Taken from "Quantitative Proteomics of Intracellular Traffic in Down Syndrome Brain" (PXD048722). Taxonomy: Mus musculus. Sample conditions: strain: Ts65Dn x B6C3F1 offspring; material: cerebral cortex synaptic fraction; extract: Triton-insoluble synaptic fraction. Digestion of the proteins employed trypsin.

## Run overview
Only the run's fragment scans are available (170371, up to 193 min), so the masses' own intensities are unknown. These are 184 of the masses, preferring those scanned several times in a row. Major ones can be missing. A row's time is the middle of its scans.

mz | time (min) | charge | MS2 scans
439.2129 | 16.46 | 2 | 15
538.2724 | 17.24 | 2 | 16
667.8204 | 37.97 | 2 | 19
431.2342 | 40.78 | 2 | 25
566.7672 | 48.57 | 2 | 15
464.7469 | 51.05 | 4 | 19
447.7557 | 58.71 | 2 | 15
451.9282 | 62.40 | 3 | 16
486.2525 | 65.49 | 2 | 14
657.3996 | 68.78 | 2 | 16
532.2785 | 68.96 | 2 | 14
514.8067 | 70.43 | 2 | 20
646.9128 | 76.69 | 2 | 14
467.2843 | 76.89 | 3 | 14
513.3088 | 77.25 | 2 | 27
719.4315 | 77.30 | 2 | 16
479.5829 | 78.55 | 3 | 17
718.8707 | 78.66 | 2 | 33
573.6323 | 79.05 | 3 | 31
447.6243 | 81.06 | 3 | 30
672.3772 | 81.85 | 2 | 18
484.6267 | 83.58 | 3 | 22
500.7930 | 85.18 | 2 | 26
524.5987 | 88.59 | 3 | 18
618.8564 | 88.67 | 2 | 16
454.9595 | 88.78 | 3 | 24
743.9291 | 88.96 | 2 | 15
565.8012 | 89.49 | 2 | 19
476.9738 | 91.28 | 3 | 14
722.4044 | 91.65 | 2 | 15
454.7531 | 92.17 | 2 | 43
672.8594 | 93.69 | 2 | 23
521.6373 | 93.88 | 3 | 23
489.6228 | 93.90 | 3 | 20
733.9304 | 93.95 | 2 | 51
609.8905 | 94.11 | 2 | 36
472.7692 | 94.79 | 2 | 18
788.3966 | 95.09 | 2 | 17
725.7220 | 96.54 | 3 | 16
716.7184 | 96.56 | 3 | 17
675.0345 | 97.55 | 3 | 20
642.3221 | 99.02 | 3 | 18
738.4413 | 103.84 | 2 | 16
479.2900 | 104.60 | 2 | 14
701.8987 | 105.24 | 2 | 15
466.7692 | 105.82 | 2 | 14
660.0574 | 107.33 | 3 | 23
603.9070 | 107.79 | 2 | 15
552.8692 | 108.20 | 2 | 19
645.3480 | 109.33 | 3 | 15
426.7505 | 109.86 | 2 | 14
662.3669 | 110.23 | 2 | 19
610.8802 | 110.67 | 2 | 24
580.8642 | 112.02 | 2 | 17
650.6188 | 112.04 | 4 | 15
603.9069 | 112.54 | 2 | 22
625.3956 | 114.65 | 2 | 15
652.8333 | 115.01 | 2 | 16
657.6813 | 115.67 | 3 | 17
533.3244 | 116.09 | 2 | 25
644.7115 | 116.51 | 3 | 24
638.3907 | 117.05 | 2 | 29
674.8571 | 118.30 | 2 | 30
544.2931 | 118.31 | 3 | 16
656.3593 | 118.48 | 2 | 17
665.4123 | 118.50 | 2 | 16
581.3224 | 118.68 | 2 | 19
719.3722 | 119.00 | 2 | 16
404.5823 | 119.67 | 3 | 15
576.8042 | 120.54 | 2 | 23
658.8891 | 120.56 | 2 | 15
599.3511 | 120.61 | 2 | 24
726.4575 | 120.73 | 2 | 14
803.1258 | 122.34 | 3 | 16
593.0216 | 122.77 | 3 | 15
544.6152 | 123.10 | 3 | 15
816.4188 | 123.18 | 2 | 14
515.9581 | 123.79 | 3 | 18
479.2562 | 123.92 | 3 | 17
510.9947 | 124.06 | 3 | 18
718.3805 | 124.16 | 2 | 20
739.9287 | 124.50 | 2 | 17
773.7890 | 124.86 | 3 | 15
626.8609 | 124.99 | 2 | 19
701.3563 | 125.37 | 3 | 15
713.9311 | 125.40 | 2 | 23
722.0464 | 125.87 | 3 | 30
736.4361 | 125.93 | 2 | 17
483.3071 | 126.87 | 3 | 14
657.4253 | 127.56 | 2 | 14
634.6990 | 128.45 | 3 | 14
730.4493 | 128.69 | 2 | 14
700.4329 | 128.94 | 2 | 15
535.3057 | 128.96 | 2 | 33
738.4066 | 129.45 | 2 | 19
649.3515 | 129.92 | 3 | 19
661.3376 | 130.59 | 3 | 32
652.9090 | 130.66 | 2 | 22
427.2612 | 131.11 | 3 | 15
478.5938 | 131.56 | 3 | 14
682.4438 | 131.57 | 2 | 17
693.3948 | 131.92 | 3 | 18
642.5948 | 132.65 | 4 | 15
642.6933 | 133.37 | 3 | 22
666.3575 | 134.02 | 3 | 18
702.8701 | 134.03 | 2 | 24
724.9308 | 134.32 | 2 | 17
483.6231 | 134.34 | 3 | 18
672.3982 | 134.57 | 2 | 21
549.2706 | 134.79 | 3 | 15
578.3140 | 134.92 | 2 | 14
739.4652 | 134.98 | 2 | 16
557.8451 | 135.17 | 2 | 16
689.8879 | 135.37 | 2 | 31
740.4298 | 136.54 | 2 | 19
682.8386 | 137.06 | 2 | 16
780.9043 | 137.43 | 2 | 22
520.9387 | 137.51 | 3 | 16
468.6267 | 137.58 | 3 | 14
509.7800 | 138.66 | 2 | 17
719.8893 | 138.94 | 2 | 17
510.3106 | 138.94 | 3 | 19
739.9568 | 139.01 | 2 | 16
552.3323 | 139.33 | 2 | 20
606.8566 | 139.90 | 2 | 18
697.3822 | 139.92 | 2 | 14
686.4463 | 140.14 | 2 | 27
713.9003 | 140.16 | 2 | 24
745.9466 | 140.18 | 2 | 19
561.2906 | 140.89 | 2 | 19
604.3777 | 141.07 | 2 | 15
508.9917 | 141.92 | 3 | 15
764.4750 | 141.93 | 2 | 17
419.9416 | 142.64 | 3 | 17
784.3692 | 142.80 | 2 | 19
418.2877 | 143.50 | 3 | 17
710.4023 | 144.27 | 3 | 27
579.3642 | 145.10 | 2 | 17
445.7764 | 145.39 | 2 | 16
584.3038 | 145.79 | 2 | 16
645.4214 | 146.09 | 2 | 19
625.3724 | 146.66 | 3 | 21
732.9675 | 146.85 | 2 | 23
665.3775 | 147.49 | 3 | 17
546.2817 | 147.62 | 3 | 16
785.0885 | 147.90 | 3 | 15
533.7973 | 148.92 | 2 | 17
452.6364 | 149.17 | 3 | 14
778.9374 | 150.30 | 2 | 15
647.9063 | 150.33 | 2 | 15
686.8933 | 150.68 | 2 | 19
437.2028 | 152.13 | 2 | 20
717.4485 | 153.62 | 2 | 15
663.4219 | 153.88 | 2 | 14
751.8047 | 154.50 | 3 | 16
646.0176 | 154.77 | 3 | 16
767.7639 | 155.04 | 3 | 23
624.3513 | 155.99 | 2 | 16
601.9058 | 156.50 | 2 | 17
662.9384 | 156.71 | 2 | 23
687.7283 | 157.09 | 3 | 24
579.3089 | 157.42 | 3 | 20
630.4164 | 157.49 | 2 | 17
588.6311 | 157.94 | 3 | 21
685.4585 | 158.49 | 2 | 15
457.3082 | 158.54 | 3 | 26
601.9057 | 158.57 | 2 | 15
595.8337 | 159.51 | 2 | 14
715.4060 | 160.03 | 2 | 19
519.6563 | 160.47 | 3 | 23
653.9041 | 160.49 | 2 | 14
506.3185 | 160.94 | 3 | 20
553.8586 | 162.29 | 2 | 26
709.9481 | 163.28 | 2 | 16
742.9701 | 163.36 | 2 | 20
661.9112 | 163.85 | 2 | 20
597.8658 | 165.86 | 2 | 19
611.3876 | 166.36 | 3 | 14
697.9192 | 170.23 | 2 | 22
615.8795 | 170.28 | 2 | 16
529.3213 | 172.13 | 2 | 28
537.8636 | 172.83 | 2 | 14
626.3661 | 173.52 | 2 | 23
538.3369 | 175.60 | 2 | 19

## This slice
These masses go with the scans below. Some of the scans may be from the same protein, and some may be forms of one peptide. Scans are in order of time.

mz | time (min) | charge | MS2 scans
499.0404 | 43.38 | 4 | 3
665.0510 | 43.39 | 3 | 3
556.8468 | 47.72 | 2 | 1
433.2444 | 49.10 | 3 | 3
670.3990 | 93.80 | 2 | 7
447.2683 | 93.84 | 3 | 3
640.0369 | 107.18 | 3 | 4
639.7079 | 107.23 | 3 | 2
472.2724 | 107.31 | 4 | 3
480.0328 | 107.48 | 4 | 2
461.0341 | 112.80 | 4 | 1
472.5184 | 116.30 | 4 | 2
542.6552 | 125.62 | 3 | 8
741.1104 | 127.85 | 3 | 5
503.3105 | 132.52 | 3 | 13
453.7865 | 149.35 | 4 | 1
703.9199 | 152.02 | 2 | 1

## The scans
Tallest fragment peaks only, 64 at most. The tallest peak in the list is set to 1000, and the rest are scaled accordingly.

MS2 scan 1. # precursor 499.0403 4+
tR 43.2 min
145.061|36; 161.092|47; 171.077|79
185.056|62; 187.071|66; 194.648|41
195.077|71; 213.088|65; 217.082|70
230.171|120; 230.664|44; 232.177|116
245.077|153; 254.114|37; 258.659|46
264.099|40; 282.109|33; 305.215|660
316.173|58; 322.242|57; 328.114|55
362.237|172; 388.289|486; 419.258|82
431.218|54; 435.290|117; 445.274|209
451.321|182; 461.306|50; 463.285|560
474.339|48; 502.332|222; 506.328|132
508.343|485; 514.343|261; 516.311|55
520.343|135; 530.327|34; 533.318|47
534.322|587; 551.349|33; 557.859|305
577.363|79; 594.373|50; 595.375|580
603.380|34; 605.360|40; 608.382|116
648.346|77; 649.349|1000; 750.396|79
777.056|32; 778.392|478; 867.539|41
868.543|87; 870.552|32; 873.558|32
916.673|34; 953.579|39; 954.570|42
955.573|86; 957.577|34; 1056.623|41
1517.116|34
Best match: (+304.21)-GTADETSK(+304.21)SGK(+304.21) - very high, 99%
Protein: AP-2 complex subunit mu (Ap2m1, P84091)
Peak assignments:
145.061 → int. SG
187.071 → int. AD
217.082 → int. DE-28
245.077 → int. DE
305.215 → intact tag
362.237 → b1
435.290 → a2
445.274 → b2-18
451.321 → y1
463.285 → b2
502.332 → int. SK(+304.21)-18
506.328 → a3
508.343 → y2
514.343 → y4^2
516.311 → b3-18
520.343 → int. SK(+304.21)
534.322 → b3
557.859 → y5^2
577.363 → y3-18
595.375 → y3
608.382 → y6^2
649.349 → b4
750.396 → a5
778.392 → b5

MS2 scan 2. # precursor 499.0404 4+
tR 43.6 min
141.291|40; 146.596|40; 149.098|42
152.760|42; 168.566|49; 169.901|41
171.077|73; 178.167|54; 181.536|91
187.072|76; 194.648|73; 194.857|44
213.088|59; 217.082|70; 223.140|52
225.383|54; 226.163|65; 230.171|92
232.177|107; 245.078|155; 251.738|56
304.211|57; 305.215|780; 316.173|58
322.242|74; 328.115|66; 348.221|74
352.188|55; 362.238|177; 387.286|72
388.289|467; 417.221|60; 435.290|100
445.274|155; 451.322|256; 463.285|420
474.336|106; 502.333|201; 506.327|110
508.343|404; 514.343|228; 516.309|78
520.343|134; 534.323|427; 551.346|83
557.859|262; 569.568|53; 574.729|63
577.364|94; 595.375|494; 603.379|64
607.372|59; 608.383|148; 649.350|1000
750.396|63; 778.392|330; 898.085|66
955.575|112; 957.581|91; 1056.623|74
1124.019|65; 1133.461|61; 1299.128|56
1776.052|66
The same precursor as scan 1 and at about the same time. The peaks in common include scan 1's b4, b5, y1, y2, y3, y4^2, y5^2 and y6^2.
Best match: (+304.21)-GTADETSK(+304.21)SGK(+304.21) - very high, 99%
Protein: AP-2 complex subunit mu (Ap2m1, P84091)
Peak assignments:
187.072 → int. AD
217.082 → int. DE-28
226.163 → y1^2
245.078 → int. DE
305.215 → intact tag
362.238 → b1
435.290 → a2
445.274 → b2-18
451.322 → y1
463.285 → b2
502.333 → int. SK(+304.21)-18
506.327 → a3
508.343 → y2
514.343 → y4^2
516.309 → b3-18
520.343 → int. SK(+304.21)
534.323 → b3
557.859 → y5^2
577.364 → y3-18
595.375 → y3
607.372 → int. SK(+304.21)S
608.383 → y6^2
649.350 → b4
750.396 → a5
778.392 → b5

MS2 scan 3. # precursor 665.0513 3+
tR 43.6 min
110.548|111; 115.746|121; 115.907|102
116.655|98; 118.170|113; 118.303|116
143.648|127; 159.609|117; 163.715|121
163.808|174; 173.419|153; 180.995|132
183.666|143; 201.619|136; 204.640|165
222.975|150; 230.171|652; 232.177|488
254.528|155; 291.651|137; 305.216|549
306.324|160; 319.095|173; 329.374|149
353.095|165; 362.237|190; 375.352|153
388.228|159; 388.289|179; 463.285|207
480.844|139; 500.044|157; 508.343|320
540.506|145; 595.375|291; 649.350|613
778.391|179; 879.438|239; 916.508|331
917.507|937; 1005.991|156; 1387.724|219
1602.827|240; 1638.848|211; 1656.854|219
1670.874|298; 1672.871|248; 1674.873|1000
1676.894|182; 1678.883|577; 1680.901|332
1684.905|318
Same neutral mass as scan 1, at another charge and at about the same time. Recurring here: that scan's b1, b2, b4, b5, y2 and y3.
Best match: (+304.21)-GTADETSK(+304.21)SGK(+304.21) - very high, 99%
Protein: AP-2 complex subunit mu (Ap2m1, P84091)
Peak assignments:
305.216 → intact tag
362.237 → b1
463.285 → b2
508.343 → y2
595.375 → y3
649.350 → b4
778.391 → b5
879.438 → b6

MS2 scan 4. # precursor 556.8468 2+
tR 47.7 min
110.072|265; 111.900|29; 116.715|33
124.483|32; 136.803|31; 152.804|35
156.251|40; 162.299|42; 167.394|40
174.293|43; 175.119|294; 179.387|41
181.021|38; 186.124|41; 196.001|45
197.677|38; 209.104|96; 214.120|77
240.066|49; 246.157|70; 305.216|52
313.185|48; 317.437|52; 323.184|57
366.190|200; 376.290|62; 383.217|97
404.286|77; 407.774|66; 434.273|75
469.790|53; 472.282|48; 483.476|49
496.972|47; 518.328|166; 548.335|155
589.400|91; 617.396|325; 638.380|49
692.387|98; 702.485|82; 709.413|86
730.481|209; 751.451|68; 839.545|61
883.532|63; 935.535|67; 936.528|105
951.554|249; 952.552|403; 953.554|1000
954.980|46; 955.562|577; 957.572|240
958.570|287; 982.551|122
Best match: (+304.21)-VNVIHAR - very high, 98%
Protein: AP-2 complex subunit mu (Ap2m1, P84091)
Peak assignments:
110.072 → imm. H
175.119 → y1
246.157 → y2
305.216 → intact tag
366.190 → y3-17
376.290 → a1
383.217 → y3
404.286 → b1
434.273 → b5^2
469.790 → b6^2
518.328 → b2
548.335 → precursor-17^2
589.400 → a3
617.396 → b3
692.387 → y6-17
702.485 → a4
709.413 → y6
730.481 → b4

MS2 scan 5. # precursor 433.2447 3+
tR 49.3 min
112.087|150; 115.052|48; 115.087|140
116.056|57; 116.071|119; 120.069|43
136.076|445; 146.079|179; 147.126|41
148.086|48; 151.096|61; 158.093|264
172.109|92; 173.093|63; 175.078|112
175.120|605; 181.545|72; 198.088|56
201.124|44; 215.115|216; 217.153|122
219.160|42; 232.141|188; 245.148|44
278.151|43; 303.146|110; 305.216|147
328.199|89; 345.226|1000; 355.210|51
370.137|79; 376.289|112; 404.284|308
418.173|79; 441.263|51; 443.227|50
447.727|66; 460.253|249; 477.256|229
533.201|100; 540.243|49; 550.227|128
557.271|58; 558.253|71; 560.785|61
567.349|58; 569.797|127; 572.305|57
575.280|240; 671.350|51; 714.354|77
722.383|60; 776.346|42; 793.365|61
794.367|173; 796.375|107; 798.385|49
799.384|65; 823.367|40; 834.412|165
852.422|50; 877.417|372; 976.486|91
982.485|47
Best match: (+304.21)-VYRDDIGR - very high, 99%
Protein: AP-2 complex subunit mu (Ap2m1, P84091)
Peak assignments:
112.087 → imm. R-17
136.076 → imm. Y
158.093 → y1-17
175.120 → y1
215.115 → y2-17
232.141 → y2
305.216 → intact tag
328.199 → y3-17
345.226 → y3
376.289 → a1
404.284 → b1
443.227 → y4-17
447.727 → y7^2
460.253 → y4
477.256 → b5^2
550.227 → int. YRDD
557.271 → y5-18
558.253 → y5-17
567.349 → b2
575.280 → y5
714.354 → y6-17
877.417 → y7-17

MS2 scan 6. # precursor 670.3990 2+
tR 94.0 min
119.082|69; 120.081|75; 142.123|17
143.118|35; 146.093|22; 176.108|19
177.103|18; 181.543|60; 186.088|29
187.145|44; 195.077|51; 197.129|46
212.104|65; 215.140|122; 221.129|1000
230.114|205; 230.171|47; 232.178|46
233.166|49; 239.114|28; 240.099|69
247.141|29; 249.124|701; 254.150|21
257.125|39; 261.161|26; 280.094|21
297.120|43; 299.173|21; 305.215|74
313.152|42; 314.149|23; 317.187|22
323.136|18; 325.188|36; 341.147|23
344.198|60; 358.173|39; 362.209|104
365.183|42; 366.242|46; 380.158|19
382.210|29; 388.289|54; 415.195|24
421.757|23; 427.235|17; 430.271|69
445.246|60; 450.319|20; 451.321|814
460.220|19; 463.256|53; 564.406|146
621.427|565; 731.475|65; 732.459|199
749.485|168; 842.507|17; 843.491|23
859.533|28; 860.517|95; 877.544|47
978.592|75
Best match: TFITQQGIK(+304.21) - very high, 99%
Protein: AP-2 complex subunit mu (Ap2m1, P84091)
Peak assignments:
120.081 → imm. F
186.088 → int. QG
187.145 → int. IT-28
197.129 → int. IT-18
212.104 → int. TQ-18
215.140 → int. IT
221.129 → a2
230.114 → int. TQ
233.166 → int. FI-28
249.124 → b2
257.125 → int. QQ
261.161 → int. FI
299.173 → int. QGI
305.215 → intact tag
314.149 → int. QQG
344.198 → b3-18
358.173 → int. TQQ
362.209 → b3
415.195 → int. TQQG
427.235 → int. QQGI
445.246 → b4-18
451.321 → y1
463.256 → b4
564.406 → y2
621.427 → y3
731.475 → y4-18
732.459 → y4-17
749.485 → y4
860.517 → y5-17
877.544 → y5
978.592 → y6

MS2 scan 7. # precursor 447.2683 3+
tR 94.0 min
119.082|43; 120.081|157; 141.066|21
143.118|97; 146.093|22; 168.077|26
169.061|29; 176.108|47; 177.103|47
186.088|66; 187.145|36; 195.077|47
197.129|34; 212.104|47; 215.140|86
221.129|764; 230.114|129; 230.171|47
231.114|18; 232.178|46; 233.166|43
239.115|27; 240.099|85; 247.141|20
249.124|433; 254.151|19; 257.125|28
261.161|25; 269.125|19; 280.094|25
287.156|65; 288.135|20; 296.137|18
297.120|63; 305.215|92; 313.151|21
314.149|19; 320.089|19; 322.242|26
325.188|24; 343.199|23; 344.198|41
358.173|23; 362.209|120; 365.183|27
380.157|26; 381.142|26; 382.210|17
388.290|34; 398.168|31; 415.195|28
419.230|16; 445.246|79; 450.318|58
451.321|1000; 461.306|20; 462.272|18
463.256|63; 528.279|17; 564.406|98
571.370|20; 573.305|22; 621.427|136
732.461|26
The same neutral mass as scan 6, at another charge and at about the same time. Recurring here: scan 6's b2, b3, b4, y1, y2 and y3.
Best match: TFITQQGIK(+304.21) - very high, 99%
Protein: AP-2 complex subunit mu (Ap2m1, P84091)
Peak assignments:
120.081 → imm. F
186.088 → int. QG
187.145 → int. IT-28
197.129 → int. IT-18
212.104 → int. TQ-18
215.140 → int. IT
221.129 → a2
230.114 → int. TQ
231.114 → b2-18
233.166 → int. FI-28
249.124 → b2
257.125 → int. QQ
261.161 → int. FI
305.215 → intact tag
314.149 → int. QQG
325.188 → int. ITQ-18
343.199 → int. ITQ
344.198 → b3-18
358.173 → int. TQQ
362.209 → b3
415.195 → int. TQQG
445.246 → b4-18
451.321 → y1
463.256 → b4
564.406 → y2
573.305 → b5-18
621.427 → y3
732.461 → y4-17

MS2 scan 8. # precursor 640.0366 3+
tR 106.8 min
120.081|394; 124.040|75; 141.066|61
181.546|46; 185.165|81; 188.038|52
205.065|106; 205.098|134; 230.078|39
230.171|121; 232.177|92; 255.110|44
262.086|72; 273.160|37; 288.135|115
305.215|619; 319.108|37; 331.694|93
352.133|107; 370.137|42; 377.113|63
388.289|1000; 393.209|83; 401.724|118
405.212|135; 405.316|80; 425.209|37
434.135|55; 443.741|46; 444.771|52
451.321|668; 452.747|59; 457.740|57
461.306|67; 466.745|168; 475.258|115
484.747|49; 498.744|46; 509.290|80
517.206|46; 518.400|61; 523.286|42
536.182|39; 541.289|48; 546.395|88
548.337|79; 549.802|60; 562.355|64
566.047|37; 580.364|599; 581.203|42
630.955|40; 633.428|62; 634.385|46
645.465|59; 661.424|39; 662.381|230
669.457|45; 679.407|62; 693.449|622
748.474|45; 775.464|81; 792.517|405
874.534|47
Best match: FGM(+15.99)NDK(+304.21)IVIEK(+304.21) - very high, 99%
Protein: AP-2 complex subunit mu (Ap2m1, P84091)
Peak assignments:
120.081 → imm. F
205.098 → b2
288.135 → b3-64
305.215 → intact tag
319.108 → int. GM(+15.99)N
352.133 → b3
377.113 → int. M(+15.99)ND
434.135 → int. GM(+15.99)ND
451.321 → y1
498.744 → b6-17^2
517.206 → b5-64
562.355 → y2-18
580.364 → y2
581.203 → b5
645.465 → int. K(+304.21)IV
661.424 → int. DK(+304.21)I
662.381 → int. NDK(+304.21)
669.457 → y6^2
693.449 → y3
775.464 → int. NDK(+304.21)I
792.517 → y4

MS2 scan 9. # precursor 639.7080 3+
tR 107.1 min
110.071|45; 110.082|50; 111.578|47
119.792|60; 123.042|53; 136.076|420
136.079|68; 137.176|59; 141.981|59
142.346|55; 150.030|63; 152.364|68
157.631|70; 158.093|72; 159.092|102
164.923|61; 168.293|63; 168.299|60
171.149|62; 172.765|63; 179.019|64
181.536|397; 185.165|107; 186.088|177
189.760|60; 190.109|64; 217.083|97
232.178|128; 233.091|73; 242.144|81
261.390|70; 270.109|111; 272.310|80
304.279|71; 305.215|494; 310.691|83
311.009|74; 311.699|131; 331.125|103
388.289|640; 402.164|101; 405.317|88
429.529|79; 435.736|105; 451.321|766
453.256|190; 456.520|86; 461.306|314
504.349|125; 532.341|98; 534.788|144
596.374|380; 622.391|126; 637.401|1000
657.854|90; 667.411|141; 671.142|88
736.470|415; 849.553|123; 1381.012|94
Best match: YK(+304.21)ASENAIVWK(+304.21) - very high, 99%
Protein: AP-2 complex subunit mu (Ap2m1, P84091)
Peak assignments:
136.076 → imm. Y
159.092 → imm. W
305.215 → intact tag
310.691 → y2-17^2
331.125 → int. SEN
402.164 → int. ASEN
451.321 → y1
534.788 → b7^2
596.374 → b2
637.401 → y2
667.411 → b3
736.470 → y3
849.553 → y4

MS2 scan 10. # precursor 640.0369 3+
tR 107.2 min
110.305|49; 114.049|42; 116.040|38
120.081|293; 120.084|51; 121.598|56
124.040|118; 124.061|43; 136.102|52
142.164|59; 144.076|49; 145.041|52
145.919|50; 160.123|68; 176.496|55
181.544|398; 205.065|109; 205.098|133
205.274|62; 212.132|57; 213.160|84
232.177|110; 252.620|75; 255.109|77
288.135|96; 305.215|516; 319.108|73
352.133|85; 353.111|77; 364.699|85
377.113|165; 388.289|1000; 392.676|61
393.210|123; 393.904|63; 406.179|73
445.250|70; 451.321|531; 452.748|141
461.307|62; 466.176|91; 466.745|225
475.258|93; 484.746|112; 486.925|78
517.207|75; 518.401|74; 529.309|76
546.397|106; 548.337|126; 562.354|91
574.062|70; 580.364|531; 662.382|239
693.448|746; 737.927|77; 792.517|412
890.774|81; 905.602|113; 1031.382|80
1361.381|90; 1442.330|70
The same precursor as scan 8 and at about the same time. Shared peaks include scan 8's b2, b3, y1, y2, y3 and y4.
Best match: FGM(+15.99)NDK(+304.21)IVIEK(+304.21) - very high, 99%
Protein: AP-2 complex subunit mu (Ap2m1, P84091)
Peak assignments:
120.081 → imm. F
205.098 → b2
288.135 → b3-64
305.215 → intact tag
319.108 → int. GM(+15.99)N
352.133 → b3
377.113 → int. M(+15.99)ND
451.321 → y1
466.176 → b4
517.207 → b5-64
562.354 → y2-18
580.364 → y2
662.382 → int. NDK(+304.21)
693.448 → y3
792.517 → y4
905.602 → y5

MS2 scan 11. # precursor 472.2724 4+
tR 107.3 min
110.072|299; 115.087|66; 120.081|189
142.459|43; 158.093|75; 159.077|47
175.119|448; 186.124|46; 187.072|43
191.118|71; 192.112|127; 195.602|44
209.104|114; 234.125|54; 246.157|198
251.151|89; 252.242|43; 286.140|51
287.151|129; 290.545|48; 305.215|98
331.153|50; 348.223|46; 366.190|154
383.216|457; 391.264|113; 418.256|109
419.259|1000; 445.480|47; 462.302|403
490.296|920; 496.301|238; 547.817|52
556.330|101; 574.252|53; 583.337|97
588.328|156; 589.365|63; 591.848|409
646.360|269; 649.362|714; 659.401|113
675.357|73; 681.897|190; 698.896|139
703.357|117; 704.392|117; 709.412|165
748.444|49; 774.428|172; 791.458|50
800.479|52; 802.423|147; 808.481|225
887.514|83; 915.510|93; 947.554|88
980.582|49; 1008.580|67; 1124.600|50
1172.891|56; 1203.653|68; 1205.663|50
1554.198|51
Against scan 4, this peptide measures about 773.38 Da heavier. Shared peaks include scan 4's y1, y2, y3 and y6.
Best match: (+304.21)-NAVDAFRVNVIHAR - very high, 99%
Protein: AP-2 complex subunit mu (Ap2m1, P84091)
Peak assignments:
110.072 → imm. H
120.081 → imm. F
158.093 → y1-17
159.077 → int. DA-28
175.119 → y1
187.072 → int. DA
192.112 → y3^2
209.104 → int. HA
246.157 → y2
251.151 → int. IH
286.140 → int. AVD
305.215 → intact tag
366.190 → y3-17
383.216 → y3
391.264 → a1
419.259 → b1
462.302 → a2
490.296 → b2
496.301 → y4
547.817 → y9-17^2
556.330 → y9^2
583.337 → y10-17^2
589.365 → b3
591.848 → y10^2
646.360 → b9^2
649.362 → y11^2
698.896 → y12^2
704.392 → b4
709.412 → y6
791.458 → y7-17
808.481 → y7
947.554 → y8-17

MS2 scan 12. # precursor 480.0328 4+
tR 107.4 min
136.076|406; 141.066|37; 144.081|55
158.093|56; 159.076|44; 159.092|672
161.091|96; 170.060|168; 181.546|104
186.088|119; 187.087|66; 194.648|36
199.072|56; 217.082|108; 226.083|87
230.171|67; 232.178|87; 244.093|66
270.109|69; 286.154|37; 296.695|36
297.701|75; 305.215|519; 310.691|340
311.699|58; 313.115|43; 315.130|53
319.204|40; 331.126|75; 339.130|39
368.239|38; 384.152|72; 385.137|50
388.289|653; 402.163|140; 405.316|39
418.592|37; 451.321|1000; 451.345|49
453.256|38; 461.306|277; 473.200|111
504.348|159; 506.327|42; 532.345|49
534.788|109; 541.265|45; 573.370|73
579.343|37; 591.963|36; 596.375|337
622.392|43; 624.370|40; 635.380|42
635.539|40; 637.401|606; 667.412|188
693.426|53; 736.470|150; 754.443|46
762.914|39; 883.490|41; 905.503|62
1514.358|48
The same neutral mass as scan 9, at another charge and at about the same time. Recurring here: scan 9's b2, b3, b7^2, y1, y2 and y3.
Best match: YK(+304.21)ASENAIVWK(+304.21) - very high, 99%
Protein: AP-2 complex subunit mu (Ap2m1, P84091)
Peak assignments:
136.076 → imm. Y
141.066 → int. AS-18
158.093 → int. NA-28
159.076 → int. AS
159.092 → imm. W
186.088 → int. NA
199.072 → int. SE-18
217.082 → int. SE
226.083 → int. EN-18
244.093 → int. EN
286.154 → int. VW
305.215 → intact tag
310.691 → y2-17^2
313.115 → int. SEN-18
315.130 → int. ENA
319.204 → y2^2
331.126 → int. SEN
402.163 → int. ASEN
451.321 → y1
504.348 → int. K(+304.21)A
534.788 → b7^2
579.343 → b2-17
596.375 → b2
637.401 → y2
667.412 → b3
736.470 → y3
754.443 → b4
883.490 → b5

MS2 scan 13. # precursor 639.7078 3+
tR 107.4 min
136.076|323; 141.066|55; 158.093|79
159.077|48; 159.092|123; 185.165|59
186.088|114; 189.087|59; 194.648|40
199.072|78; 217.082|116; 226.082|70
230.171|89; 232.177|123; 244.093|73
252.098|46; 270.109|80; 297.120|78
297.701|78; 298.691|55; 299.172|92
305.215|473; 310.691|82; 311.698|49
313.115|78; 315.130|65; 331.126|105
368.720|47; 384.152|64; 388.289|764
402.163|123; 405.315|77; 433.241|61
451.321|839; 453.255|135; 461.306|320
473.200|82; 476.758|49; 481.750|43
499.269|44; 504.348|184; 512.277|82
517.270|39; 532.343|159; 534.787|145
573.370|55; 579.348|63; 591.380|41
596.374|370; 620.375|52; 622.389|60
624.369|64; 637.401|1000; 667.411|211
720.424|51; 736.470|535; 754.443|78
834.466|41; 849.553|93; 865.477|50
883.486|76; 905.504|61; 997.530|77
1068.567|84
The same neutral mass as scan 12, in a different charge state and at about the same time. Shared peaks include that scan's b2, b3, b4, b5, b7^2, y1, y2 and y3.
Best match: YK(+304.21)ASENAIVWK(+304.21) - very high, 99%
Protein: AP-2 complex subunit mu (Ap2m1, P84091)
Peak assignments:
136.076 → imm. Y
141.066 → int. AS-18
158.093 → int. NA-28
159.077 → int. AS
159.092 → imm. W
186.088 → int. NA
189.087 → int. SE-28
199.072 → int. SE-18
217.082 → int. SE
226.082 → int. EN-18
244.093 → int. EN
297.120 → int. ENA-18
298.691 → b2^2
299.172 → int. NAI
305.215 → intact tag
310.691 → y2-17^2
313.115 → int. SEN-18
315.130 → int. ENA
331.126 → int. SEN
368.720 → b4-18^2
402.163 → int. ASEN
433.241 → b5-18^2
451.321 → y1
499.269 → b6^2
504.348 → int. K(+304.21)A
534.787 → b7^2
573.370 → int. K(+304.21)AS-18
579.348 → b2-17
591.380 → int. K(+304.21)AS
596.374 → b2
620.375 → y2-17
637.401 → y2
667.411 → b3
720.424 → int. K(+304.21)ASE
736.470 → y3
754.443 → b4
849.553 → y4
865.477 → b5-18
883.486 → b5
997.530 → b6
1068.567 → b7

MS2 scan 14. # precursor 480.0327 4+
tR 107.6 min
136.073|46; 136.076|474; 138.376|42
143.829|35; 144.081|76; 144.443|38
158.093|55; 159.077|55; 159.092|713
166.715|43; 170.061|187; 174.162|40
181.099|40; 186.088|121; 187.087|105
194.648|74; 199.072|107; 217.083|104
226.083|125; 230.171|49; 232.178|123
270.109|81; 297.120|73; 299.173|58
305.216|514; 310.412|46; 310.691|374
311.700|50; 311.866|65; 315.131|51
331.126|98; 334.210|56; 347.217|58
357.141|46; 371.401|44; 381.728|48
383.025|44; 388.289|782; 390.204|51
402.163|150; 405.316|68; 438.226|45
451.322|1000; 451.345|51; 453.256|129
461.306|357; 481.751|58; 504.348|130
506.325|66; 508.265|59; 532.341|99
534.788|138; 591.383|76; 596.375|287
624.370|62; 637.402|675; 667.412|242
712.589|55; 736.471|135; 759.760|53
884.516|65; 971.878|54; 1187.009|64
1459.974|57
Same neutral mass as scan 13, in a different charge state and at about the same time. Shared peaks include scan 13's b2, b3, b7^2, y1, y2 and y3.
Best match: YK(+304.21)ASENAIVWK(+304.21) - very high, 99%
Protein: AP-2 complex subunit mu (Ap2m1, P84091)
Peak assignments:
136.076 → imm. Y
158.093 → int. NA-28
159.077 → int. AS
159.092 → imm. W
186.088 → int. NA
199.072 → int. SE-18
217.083 → int. SE
297.120 → int. ENA-18
299.173 → int. NAI
305.216 → intact tag
310.691 → y2-17^2
315.131 → int. ENA
331.126 → int. SEN
334.210 → b3^2
402.163 → int. ASEN
451.322 → y1
504.348 → int. K(+304.21)A
534.788 → b7^2
591.383 → int. K(+304.21)AS
596.375 → b2
637.402 → y2
667.412 → b3
736.471 → y3

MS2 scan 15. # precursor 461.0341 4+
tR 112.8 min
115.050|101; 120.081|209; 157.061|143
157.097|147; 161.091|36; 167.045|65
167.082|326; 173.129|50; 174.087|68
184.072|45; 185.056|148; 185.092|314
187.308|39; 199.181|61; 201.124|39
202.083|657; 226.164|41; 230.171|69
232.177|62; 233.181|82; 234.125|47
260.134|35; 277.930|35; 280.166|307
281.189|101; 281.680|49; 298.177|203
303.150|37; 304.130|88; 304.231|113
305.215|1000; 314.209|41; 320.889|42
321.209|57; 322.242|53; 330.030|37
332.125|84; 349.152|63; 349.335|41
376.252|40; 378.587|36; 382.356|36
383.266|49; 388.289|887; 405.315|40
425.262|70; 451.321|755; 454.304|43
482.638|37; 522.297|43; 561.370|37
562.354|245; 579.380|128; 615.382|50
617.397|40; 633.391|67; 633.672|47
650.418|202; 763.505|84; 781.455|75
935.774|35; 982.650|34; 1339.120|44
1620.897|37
Best match: SNFK(+304.21)PSLLAQK(+304.21) - very high, 99%
Protein: AP-2 complex subunit mu (Ap2m1, P84091)
Peak assignments:
120.081 → imm. F
174.087 → a2
184.072 → b2-18
185.056 → b2-17
202.083 → b2
226.164 → y1^2
280.166 → int. PSL-18
281.680 → y2-17^2
298.177 → int. PSL
305.215 → intact tag
314.209 → int. SLL
332.125 → b3-17
349.152 → b3
451.321 → y1
561.370 → y2-18
562.354 → y2-17
579.380 → y2
617.397 → int. K(+304.21)PS
633.391 → y3-17
650.418 → y3
763.505 → y4
781.455 → b4

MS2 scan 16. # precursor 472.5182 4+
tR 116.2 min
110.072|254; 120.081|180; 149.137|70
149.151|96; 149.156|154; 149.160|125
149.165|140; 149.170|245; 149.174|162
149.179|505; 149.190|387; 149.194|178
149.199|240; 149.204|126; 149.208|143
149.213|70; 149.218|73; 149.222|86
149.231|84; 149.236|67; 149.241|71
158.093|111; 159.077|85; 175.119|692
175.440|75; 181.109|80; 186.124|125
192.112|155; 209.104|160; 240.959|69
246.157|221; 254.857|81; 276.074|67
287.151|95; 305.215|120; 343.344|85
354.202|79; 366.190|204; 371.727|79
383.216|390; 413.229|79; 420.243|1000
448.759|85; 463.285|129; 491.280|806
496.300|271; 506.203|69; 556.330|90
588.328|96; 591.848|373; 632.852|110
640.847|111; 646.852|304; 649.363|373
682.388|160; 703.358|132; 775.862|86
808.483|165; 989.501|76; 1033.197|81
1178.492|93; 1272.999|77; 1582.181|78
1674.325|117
Against scan 11, this peptide measures about 0.98 Da heavier. Recurring here: that scan's y2, y3, y3^2, y4, y7, y9^2, y10^2 and y11^2. Shifted by that mass, divided by the ion's charge: that scan's b1 to 420.243, b2 to 491.280, b9^2 to 646.852.
Best match: (+304.21)-N(+0.98)AVDAFRVNVIHAR - very high, 99%
Protein: AP-2 complex subunit mu (Ap2m1, P84091)
Peak assignments:
110.072 → imm. H
120.081 → imm. F
158.093 → y1-17
175.119 → y1
181.109 → int. HA-28
192.112 → y3^2
209.104 → int. HA
246.157 → y2
305.215 → intact tag
366.190 → y3-17
383.216 → y3
420.243 → b1
463.285 → a2
491.280 → b2
496.300 → y4
556.330 → y9^2
591.848 → y10^2
640.847 → y11-17^2
646.852 → b9^2
649.363 → y11^2
808.483 → y7

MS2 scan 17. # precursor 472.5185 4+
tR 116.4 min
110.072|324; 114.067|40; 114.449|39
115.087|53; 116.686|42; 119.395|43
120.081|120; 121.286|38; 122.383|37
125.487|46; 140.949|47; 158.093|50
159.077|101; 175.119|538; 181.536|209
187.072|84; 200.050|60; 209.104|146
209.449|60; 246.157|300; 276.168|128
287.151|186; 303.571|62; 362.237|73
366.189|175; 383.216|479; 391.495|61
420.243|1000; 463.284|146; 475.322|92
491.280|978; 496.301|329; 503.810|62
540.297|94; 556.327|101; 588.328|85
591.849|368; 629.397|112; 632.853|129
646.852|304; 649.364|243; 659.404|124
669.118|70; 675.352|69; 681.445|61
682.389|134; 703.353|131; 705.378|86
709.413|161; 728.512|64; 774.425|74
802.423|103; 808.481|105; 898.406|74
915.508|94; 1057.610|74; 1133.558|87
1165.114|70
The same precursor as scan 16 and at about the same time. The peaks in common include scan 16's y1, y2, y3, y4, y7, y9^2, y10^2 and y11^2.
Best match: (+304.21)-N(+0.98)AVDAFRVNVIHAR - very high, 99%
Protein: AP-2 complex subunit mu (Ap2m1, P84091)
Peak assignments:
110.072 → imm. H
120.081 → imm. F
158.093 → y1-17
159.077 → int. DA-28
175.119 → y1
187.072 → int. DA
209.104 → int. HA
246.157 → y2
366.189 → y3-17
383.216 → y3
420.243 → b1
463.284 → a2
491.280 → b2
496.301 → y4
540.297 → b7^2
556.327 → y9^2
591.849 → y10^2
646.852 → b9^2
649.364 → y11^2
705.378 → b4
709.413 → y6
808.481 → y7

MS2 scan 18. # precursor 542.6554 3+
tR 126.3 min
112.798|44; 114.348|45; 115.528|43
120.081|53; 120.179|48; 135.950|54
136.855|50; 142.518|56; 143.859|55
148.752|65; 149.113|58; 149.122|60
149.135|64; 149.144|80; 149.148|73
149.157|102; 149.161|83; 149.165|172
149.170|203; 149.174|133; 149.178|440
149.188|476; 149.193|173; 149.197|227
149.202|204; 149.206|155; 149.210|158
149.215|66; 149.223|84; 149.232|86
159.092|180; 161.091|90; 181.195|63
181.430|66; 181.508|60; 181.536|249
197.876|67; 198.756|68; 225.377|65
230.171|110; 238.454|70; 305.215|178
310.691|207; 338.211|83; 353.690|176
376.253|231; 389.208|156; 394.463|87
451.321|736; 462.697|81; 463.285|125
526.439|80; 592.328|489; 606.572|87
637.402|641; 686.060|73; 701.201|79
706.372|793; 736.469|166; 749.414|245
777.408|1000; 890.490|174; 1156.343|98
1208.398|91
Against scan 13, the neutral mass is about 291.16 Da lighter. Shared peaks include scan 13's y1, y2 and y3. Shifted by that mass: scan 13's b3 to 376.253 (b1 here), b4 to 463.285 (b2 here), b5 to 592.328 (b3 here), b6 to 706.372 (b4 here), b7 to 777.408 (b5 here).
Best match: (+304.21)-ASENAIVWK(+304.21) - very high, 99%
Protein: AP-2 complex subunit mu (Ap2m1, P84091)
Peak assignments:
159.092 → imm. W
305.215 → intact tag
310.691 → y2-17^2
376.253 → b1
451.321 → y1
463.285 → b2
592.328 → b3
637.402 → y2
706.372 → b4
736.469 → y3
749.414 → a5
777.408 → b5
890.490 → b6

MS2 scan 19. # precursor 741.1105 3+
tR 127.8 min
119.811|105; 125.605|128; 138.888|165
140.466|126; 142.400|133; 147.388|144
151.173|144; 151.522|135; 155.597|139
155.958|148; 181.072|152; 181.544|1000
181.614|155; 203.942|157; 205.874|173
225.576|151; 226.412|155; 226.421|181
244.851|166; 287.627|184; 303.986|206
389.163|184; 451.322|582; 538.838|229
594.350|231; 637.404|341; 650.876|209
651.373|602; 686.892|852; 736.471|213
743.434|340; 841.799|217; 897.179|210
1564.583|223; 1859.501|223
Relative to scan 9, the neutral mass is about 304.21 Da heavier. Shared peaks include scan 9's y1, y2 and y3. Moved by the same mass, divided by the ion's charge: that scan's b7^2 to 686.892.
Best match: (+304.21)-YK(+304.21)ASENAIVWK(+304.21) - very high, 99%
Protein: AP-2 complex subunit mu (Ap2m1, P84091)
Peak assignments:
451.322 → y1
594.350 → b5^2
637.404 → y2
651.373 → b6^2
686.892 → b7^2
736.471 → y3
743.434 → b8^2

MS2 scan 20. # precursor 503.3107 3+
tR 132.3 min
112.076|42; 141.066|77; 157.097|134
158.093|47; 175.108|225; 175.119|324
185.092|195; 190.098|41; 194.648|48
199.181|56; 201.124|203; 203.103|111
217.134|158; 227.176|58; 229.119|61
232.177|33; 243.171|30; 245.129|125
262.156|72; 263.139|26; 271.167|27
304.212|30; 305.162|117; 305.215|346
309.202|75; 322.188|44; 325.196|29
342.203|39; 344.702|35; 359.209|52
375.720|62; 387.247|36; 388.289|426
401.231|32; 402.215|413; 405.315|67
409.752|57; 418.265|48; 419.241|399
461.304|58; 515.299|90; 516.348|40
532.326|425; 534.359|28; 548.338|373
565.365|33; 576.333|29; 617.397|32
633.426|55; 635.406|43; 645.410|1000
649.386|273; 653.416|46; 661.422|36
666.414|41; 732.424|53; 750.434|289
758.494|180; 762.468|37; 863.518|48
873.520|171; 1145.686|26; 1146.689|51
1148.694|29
Best match: TTK(+304.21)DIILPFR - very high, 99%
Protein: AP-2 complex subunit mu (Ap2m1, P84091)
Peak assignments:
158.093 → y1-17
175.108 → a2
175.119 → y1
185.092 → b2-18
199.181 → int. II-28
201.124 → int. DI-28
203.103 → b2
217.134 → int. PF-28
227.176 → int. II
229.119 → int. DI
245.129 → int. PF
305.162 → y2-17
305.215 → intact tag
309.202 → b3-18^2
322.188 → y2
342.203 → int. DII
375.720 → b4^2
401.231 → y3-18
402.215 → y3-17
419.241 → y3
515.299 → y4-17
516.348 → int. TK(+304.21)-18
532.326 → y4
534.359 → int. TK(+304.21)
548.338 → int. K(+304.21)D
617.397 → b3-18
635.406 → b3
645.410 → y5
649.386 → int. TK(+304.21)D
653.416 → y8^2
661.422 → int. K(+304.21)DI
732.424 → b4-18
750.434 → b4
758.494 → y6
762.468 → int. TK(+304.21)DI
863.518 → b5
873.520 → y7

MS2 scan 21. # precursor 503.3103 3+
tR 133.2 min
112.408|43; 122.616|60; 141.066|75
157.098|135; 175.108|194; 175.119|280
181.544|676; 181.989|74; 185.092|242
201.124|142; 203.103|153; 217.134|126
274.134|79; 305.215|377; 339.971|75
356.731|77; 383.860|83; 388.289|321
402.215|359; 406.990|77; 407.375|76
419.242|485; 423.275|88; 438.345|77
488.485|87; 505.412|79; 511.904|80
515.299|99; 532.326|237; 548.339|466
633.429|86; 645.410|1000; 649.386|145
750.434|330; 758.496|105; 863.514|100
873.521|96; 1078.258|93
The same precursor as scan 20. Recurring here: scan 20's b4, b5, y1, y3, y4, y5, y6 and y7.
Best match: TTK(+304.21)DIILPFR - very high, 99%
Protein: AP-2 complex subunit mu (Ap2m1, P84091)
Peak assignments:
175.108 → a2
175.119 → y1
185.092 → b2-18
203.103 → b2
305.215 → intact tag
402.215 → y3-17
419.242 → y3
515.299 → y4-17
532.326 → y4
548.339 → int. K(+304.21)D
645.410 → y5
649.386 → int. TK(+304.21)D
750.434 → b4
758.496 → y6
863.514 → b5
873.521 → y7

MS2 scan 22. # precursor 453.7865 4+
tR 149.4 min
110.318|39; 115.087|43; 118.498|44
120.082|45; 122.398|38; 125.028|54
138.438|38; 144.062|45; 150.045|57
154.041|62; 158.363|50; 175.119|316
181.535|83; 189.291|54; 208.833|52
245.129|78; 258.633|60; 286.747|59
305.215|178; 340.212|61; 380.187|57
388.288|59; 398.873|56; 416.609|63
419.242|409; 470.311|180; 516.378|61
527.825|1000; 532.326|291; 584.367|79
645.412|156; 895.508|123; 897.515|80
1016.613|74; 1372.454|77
Relative to scan 20, the neutral mass is about 304.21 Da heavier. Shared peaks include scan 20's y1, y3, y4 and y5. Shifted by that mass, divided by the ion's charge: that scan's b4^2 to 527.825.
Best match: (+304.21)-TTK(+304.21)DIILPFR - very high, 99%
Protein: AP-2 complex subunit mu (Ap2m1, P84091)
Peak assignments:
120.082 → imm. F
175.119 → y1
245.129 → int. PF
305.215 → intact tag
419.242 → y3
470.311 → b3^2
527.825 → b4^2
532.326 → y4
584.367 → b5^2
645.412 → y5

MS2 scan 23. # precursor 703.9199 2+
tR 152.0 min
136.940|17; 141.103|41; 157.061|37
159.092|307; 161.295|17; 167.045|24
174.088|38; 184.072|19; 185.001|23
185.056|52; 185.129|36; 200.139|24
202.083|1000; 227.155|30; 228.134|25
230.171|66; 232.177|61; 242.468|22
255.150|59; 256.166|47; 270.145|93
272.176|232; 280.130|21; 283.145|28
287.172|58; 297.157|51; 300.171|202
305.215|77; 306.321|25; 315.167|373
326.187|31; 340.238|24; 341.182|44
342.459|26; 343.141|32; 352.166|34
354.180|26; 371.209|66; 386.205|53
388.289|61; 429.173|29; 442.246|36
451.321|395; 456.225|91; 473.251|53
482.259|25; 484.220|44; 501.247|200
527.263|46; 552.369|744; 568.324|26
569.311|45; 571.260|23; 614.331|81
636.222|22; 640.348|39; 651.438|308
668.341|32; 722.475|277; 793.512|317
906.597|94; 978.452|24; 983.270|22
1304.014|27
Best match: SNIWLAAVTK(+304.21) - very high, 99%
Protein: AP-2 complex subunit mu (Ap2m1, P84091)
Peak assignments:
159.092 → imm. W
174.088 → a2
184.072 → b2-18
185.056 → b2-17
185.129 → int. LA
200.139 → int. NI-28
202.083 → b2
228.134 → int. NI
256.166 → int. LAA
272.176 → int. IW-28
287.172 → a3
297.157 → b3-18
300.171 → int. IW
305.215 → intact tag
315.167 → b3
371.209 → int. WLA
442.246 → int. WLAA
451.321 → y1
473.251 → a4
484.220 → b4-17
501.247 → b4
552.369 → y2
614.331 → b5
651.438 → y3
668.341 → b6-17
722.475 → y4
793.512 → y5
906.597 → y6

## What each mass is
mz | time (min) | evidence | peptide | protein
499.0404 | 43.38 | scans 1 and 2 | (+304.21)-GTADETSK(+304.21)SGK(+304.21) | Ap2m1
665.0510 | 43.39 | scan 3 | (+304.21)-GTADETSK(+304.21)SGK(+304.21) | Ap2m1
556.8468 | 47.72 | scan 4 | (+304.21)-VNVIHAR | Ap2m1
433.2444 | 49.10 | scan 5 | (+304.21)-VYRDDIGR | Ap2m1
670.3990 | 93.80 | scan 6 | TFITQQGIK(+304.21) | Ap2m1
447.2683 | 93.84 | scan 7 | TFITQQGIK(+304.21) | Ap2m1
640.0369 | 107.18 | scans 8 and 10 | FGM(+15.99)NDK(+304.21)IVIEK(+304.21) | Ap2m1
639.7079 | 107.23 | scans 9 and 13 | YK(+304.21)ASENAIVWK(+304.21) | Ap2m1
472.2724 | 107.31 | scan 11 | (+304.21)-NAVDAFRVNVIHAR | Ap2m1
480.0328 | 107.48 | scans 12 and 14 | YK(+304.21)ASENAIVWK(+304.21) | Ap2m1
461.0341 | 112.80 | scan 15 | SNFK(+304.21)PSLLAQK(+304.21) | Ap2m1
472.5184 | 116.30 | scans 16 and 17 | (+304.21)-N(+0.98)AVDAFRVNVIHAR | Ap2m1
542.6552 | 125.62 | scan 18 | (+304.21)-ASENAIVWK(+304.21) | Ap2m1
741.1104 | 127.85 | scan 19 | (+304.21)-YK(+304.21)ASENAIVWK(+304.21) | Ap2m1
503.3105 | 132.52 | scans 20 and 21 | TTK(+304.21)DIILPFR | Ap2m1
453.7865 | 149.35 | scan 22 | (+304.21)-TTK(+304.21)DIILPFR | Ap2m1
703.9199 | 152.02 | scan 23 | SNIWLAAVTK(+304.21) | Ap2m1

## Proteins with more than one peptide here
- Scans 1, 2, 3, 4, 5, 6, 7, 8, 9, 10, 11, 12, 13, 14, 15, 16, 17, 18, 19, 20, 21, 22 and 23: 11 peptides of AP-2 complex subunit mu (Ap2m1, P84091). These scans cover residues 19-40, 61-70, 131-139, 214-224, 228-238, 279-288, 309-319 and 344-354 of its 435 residues.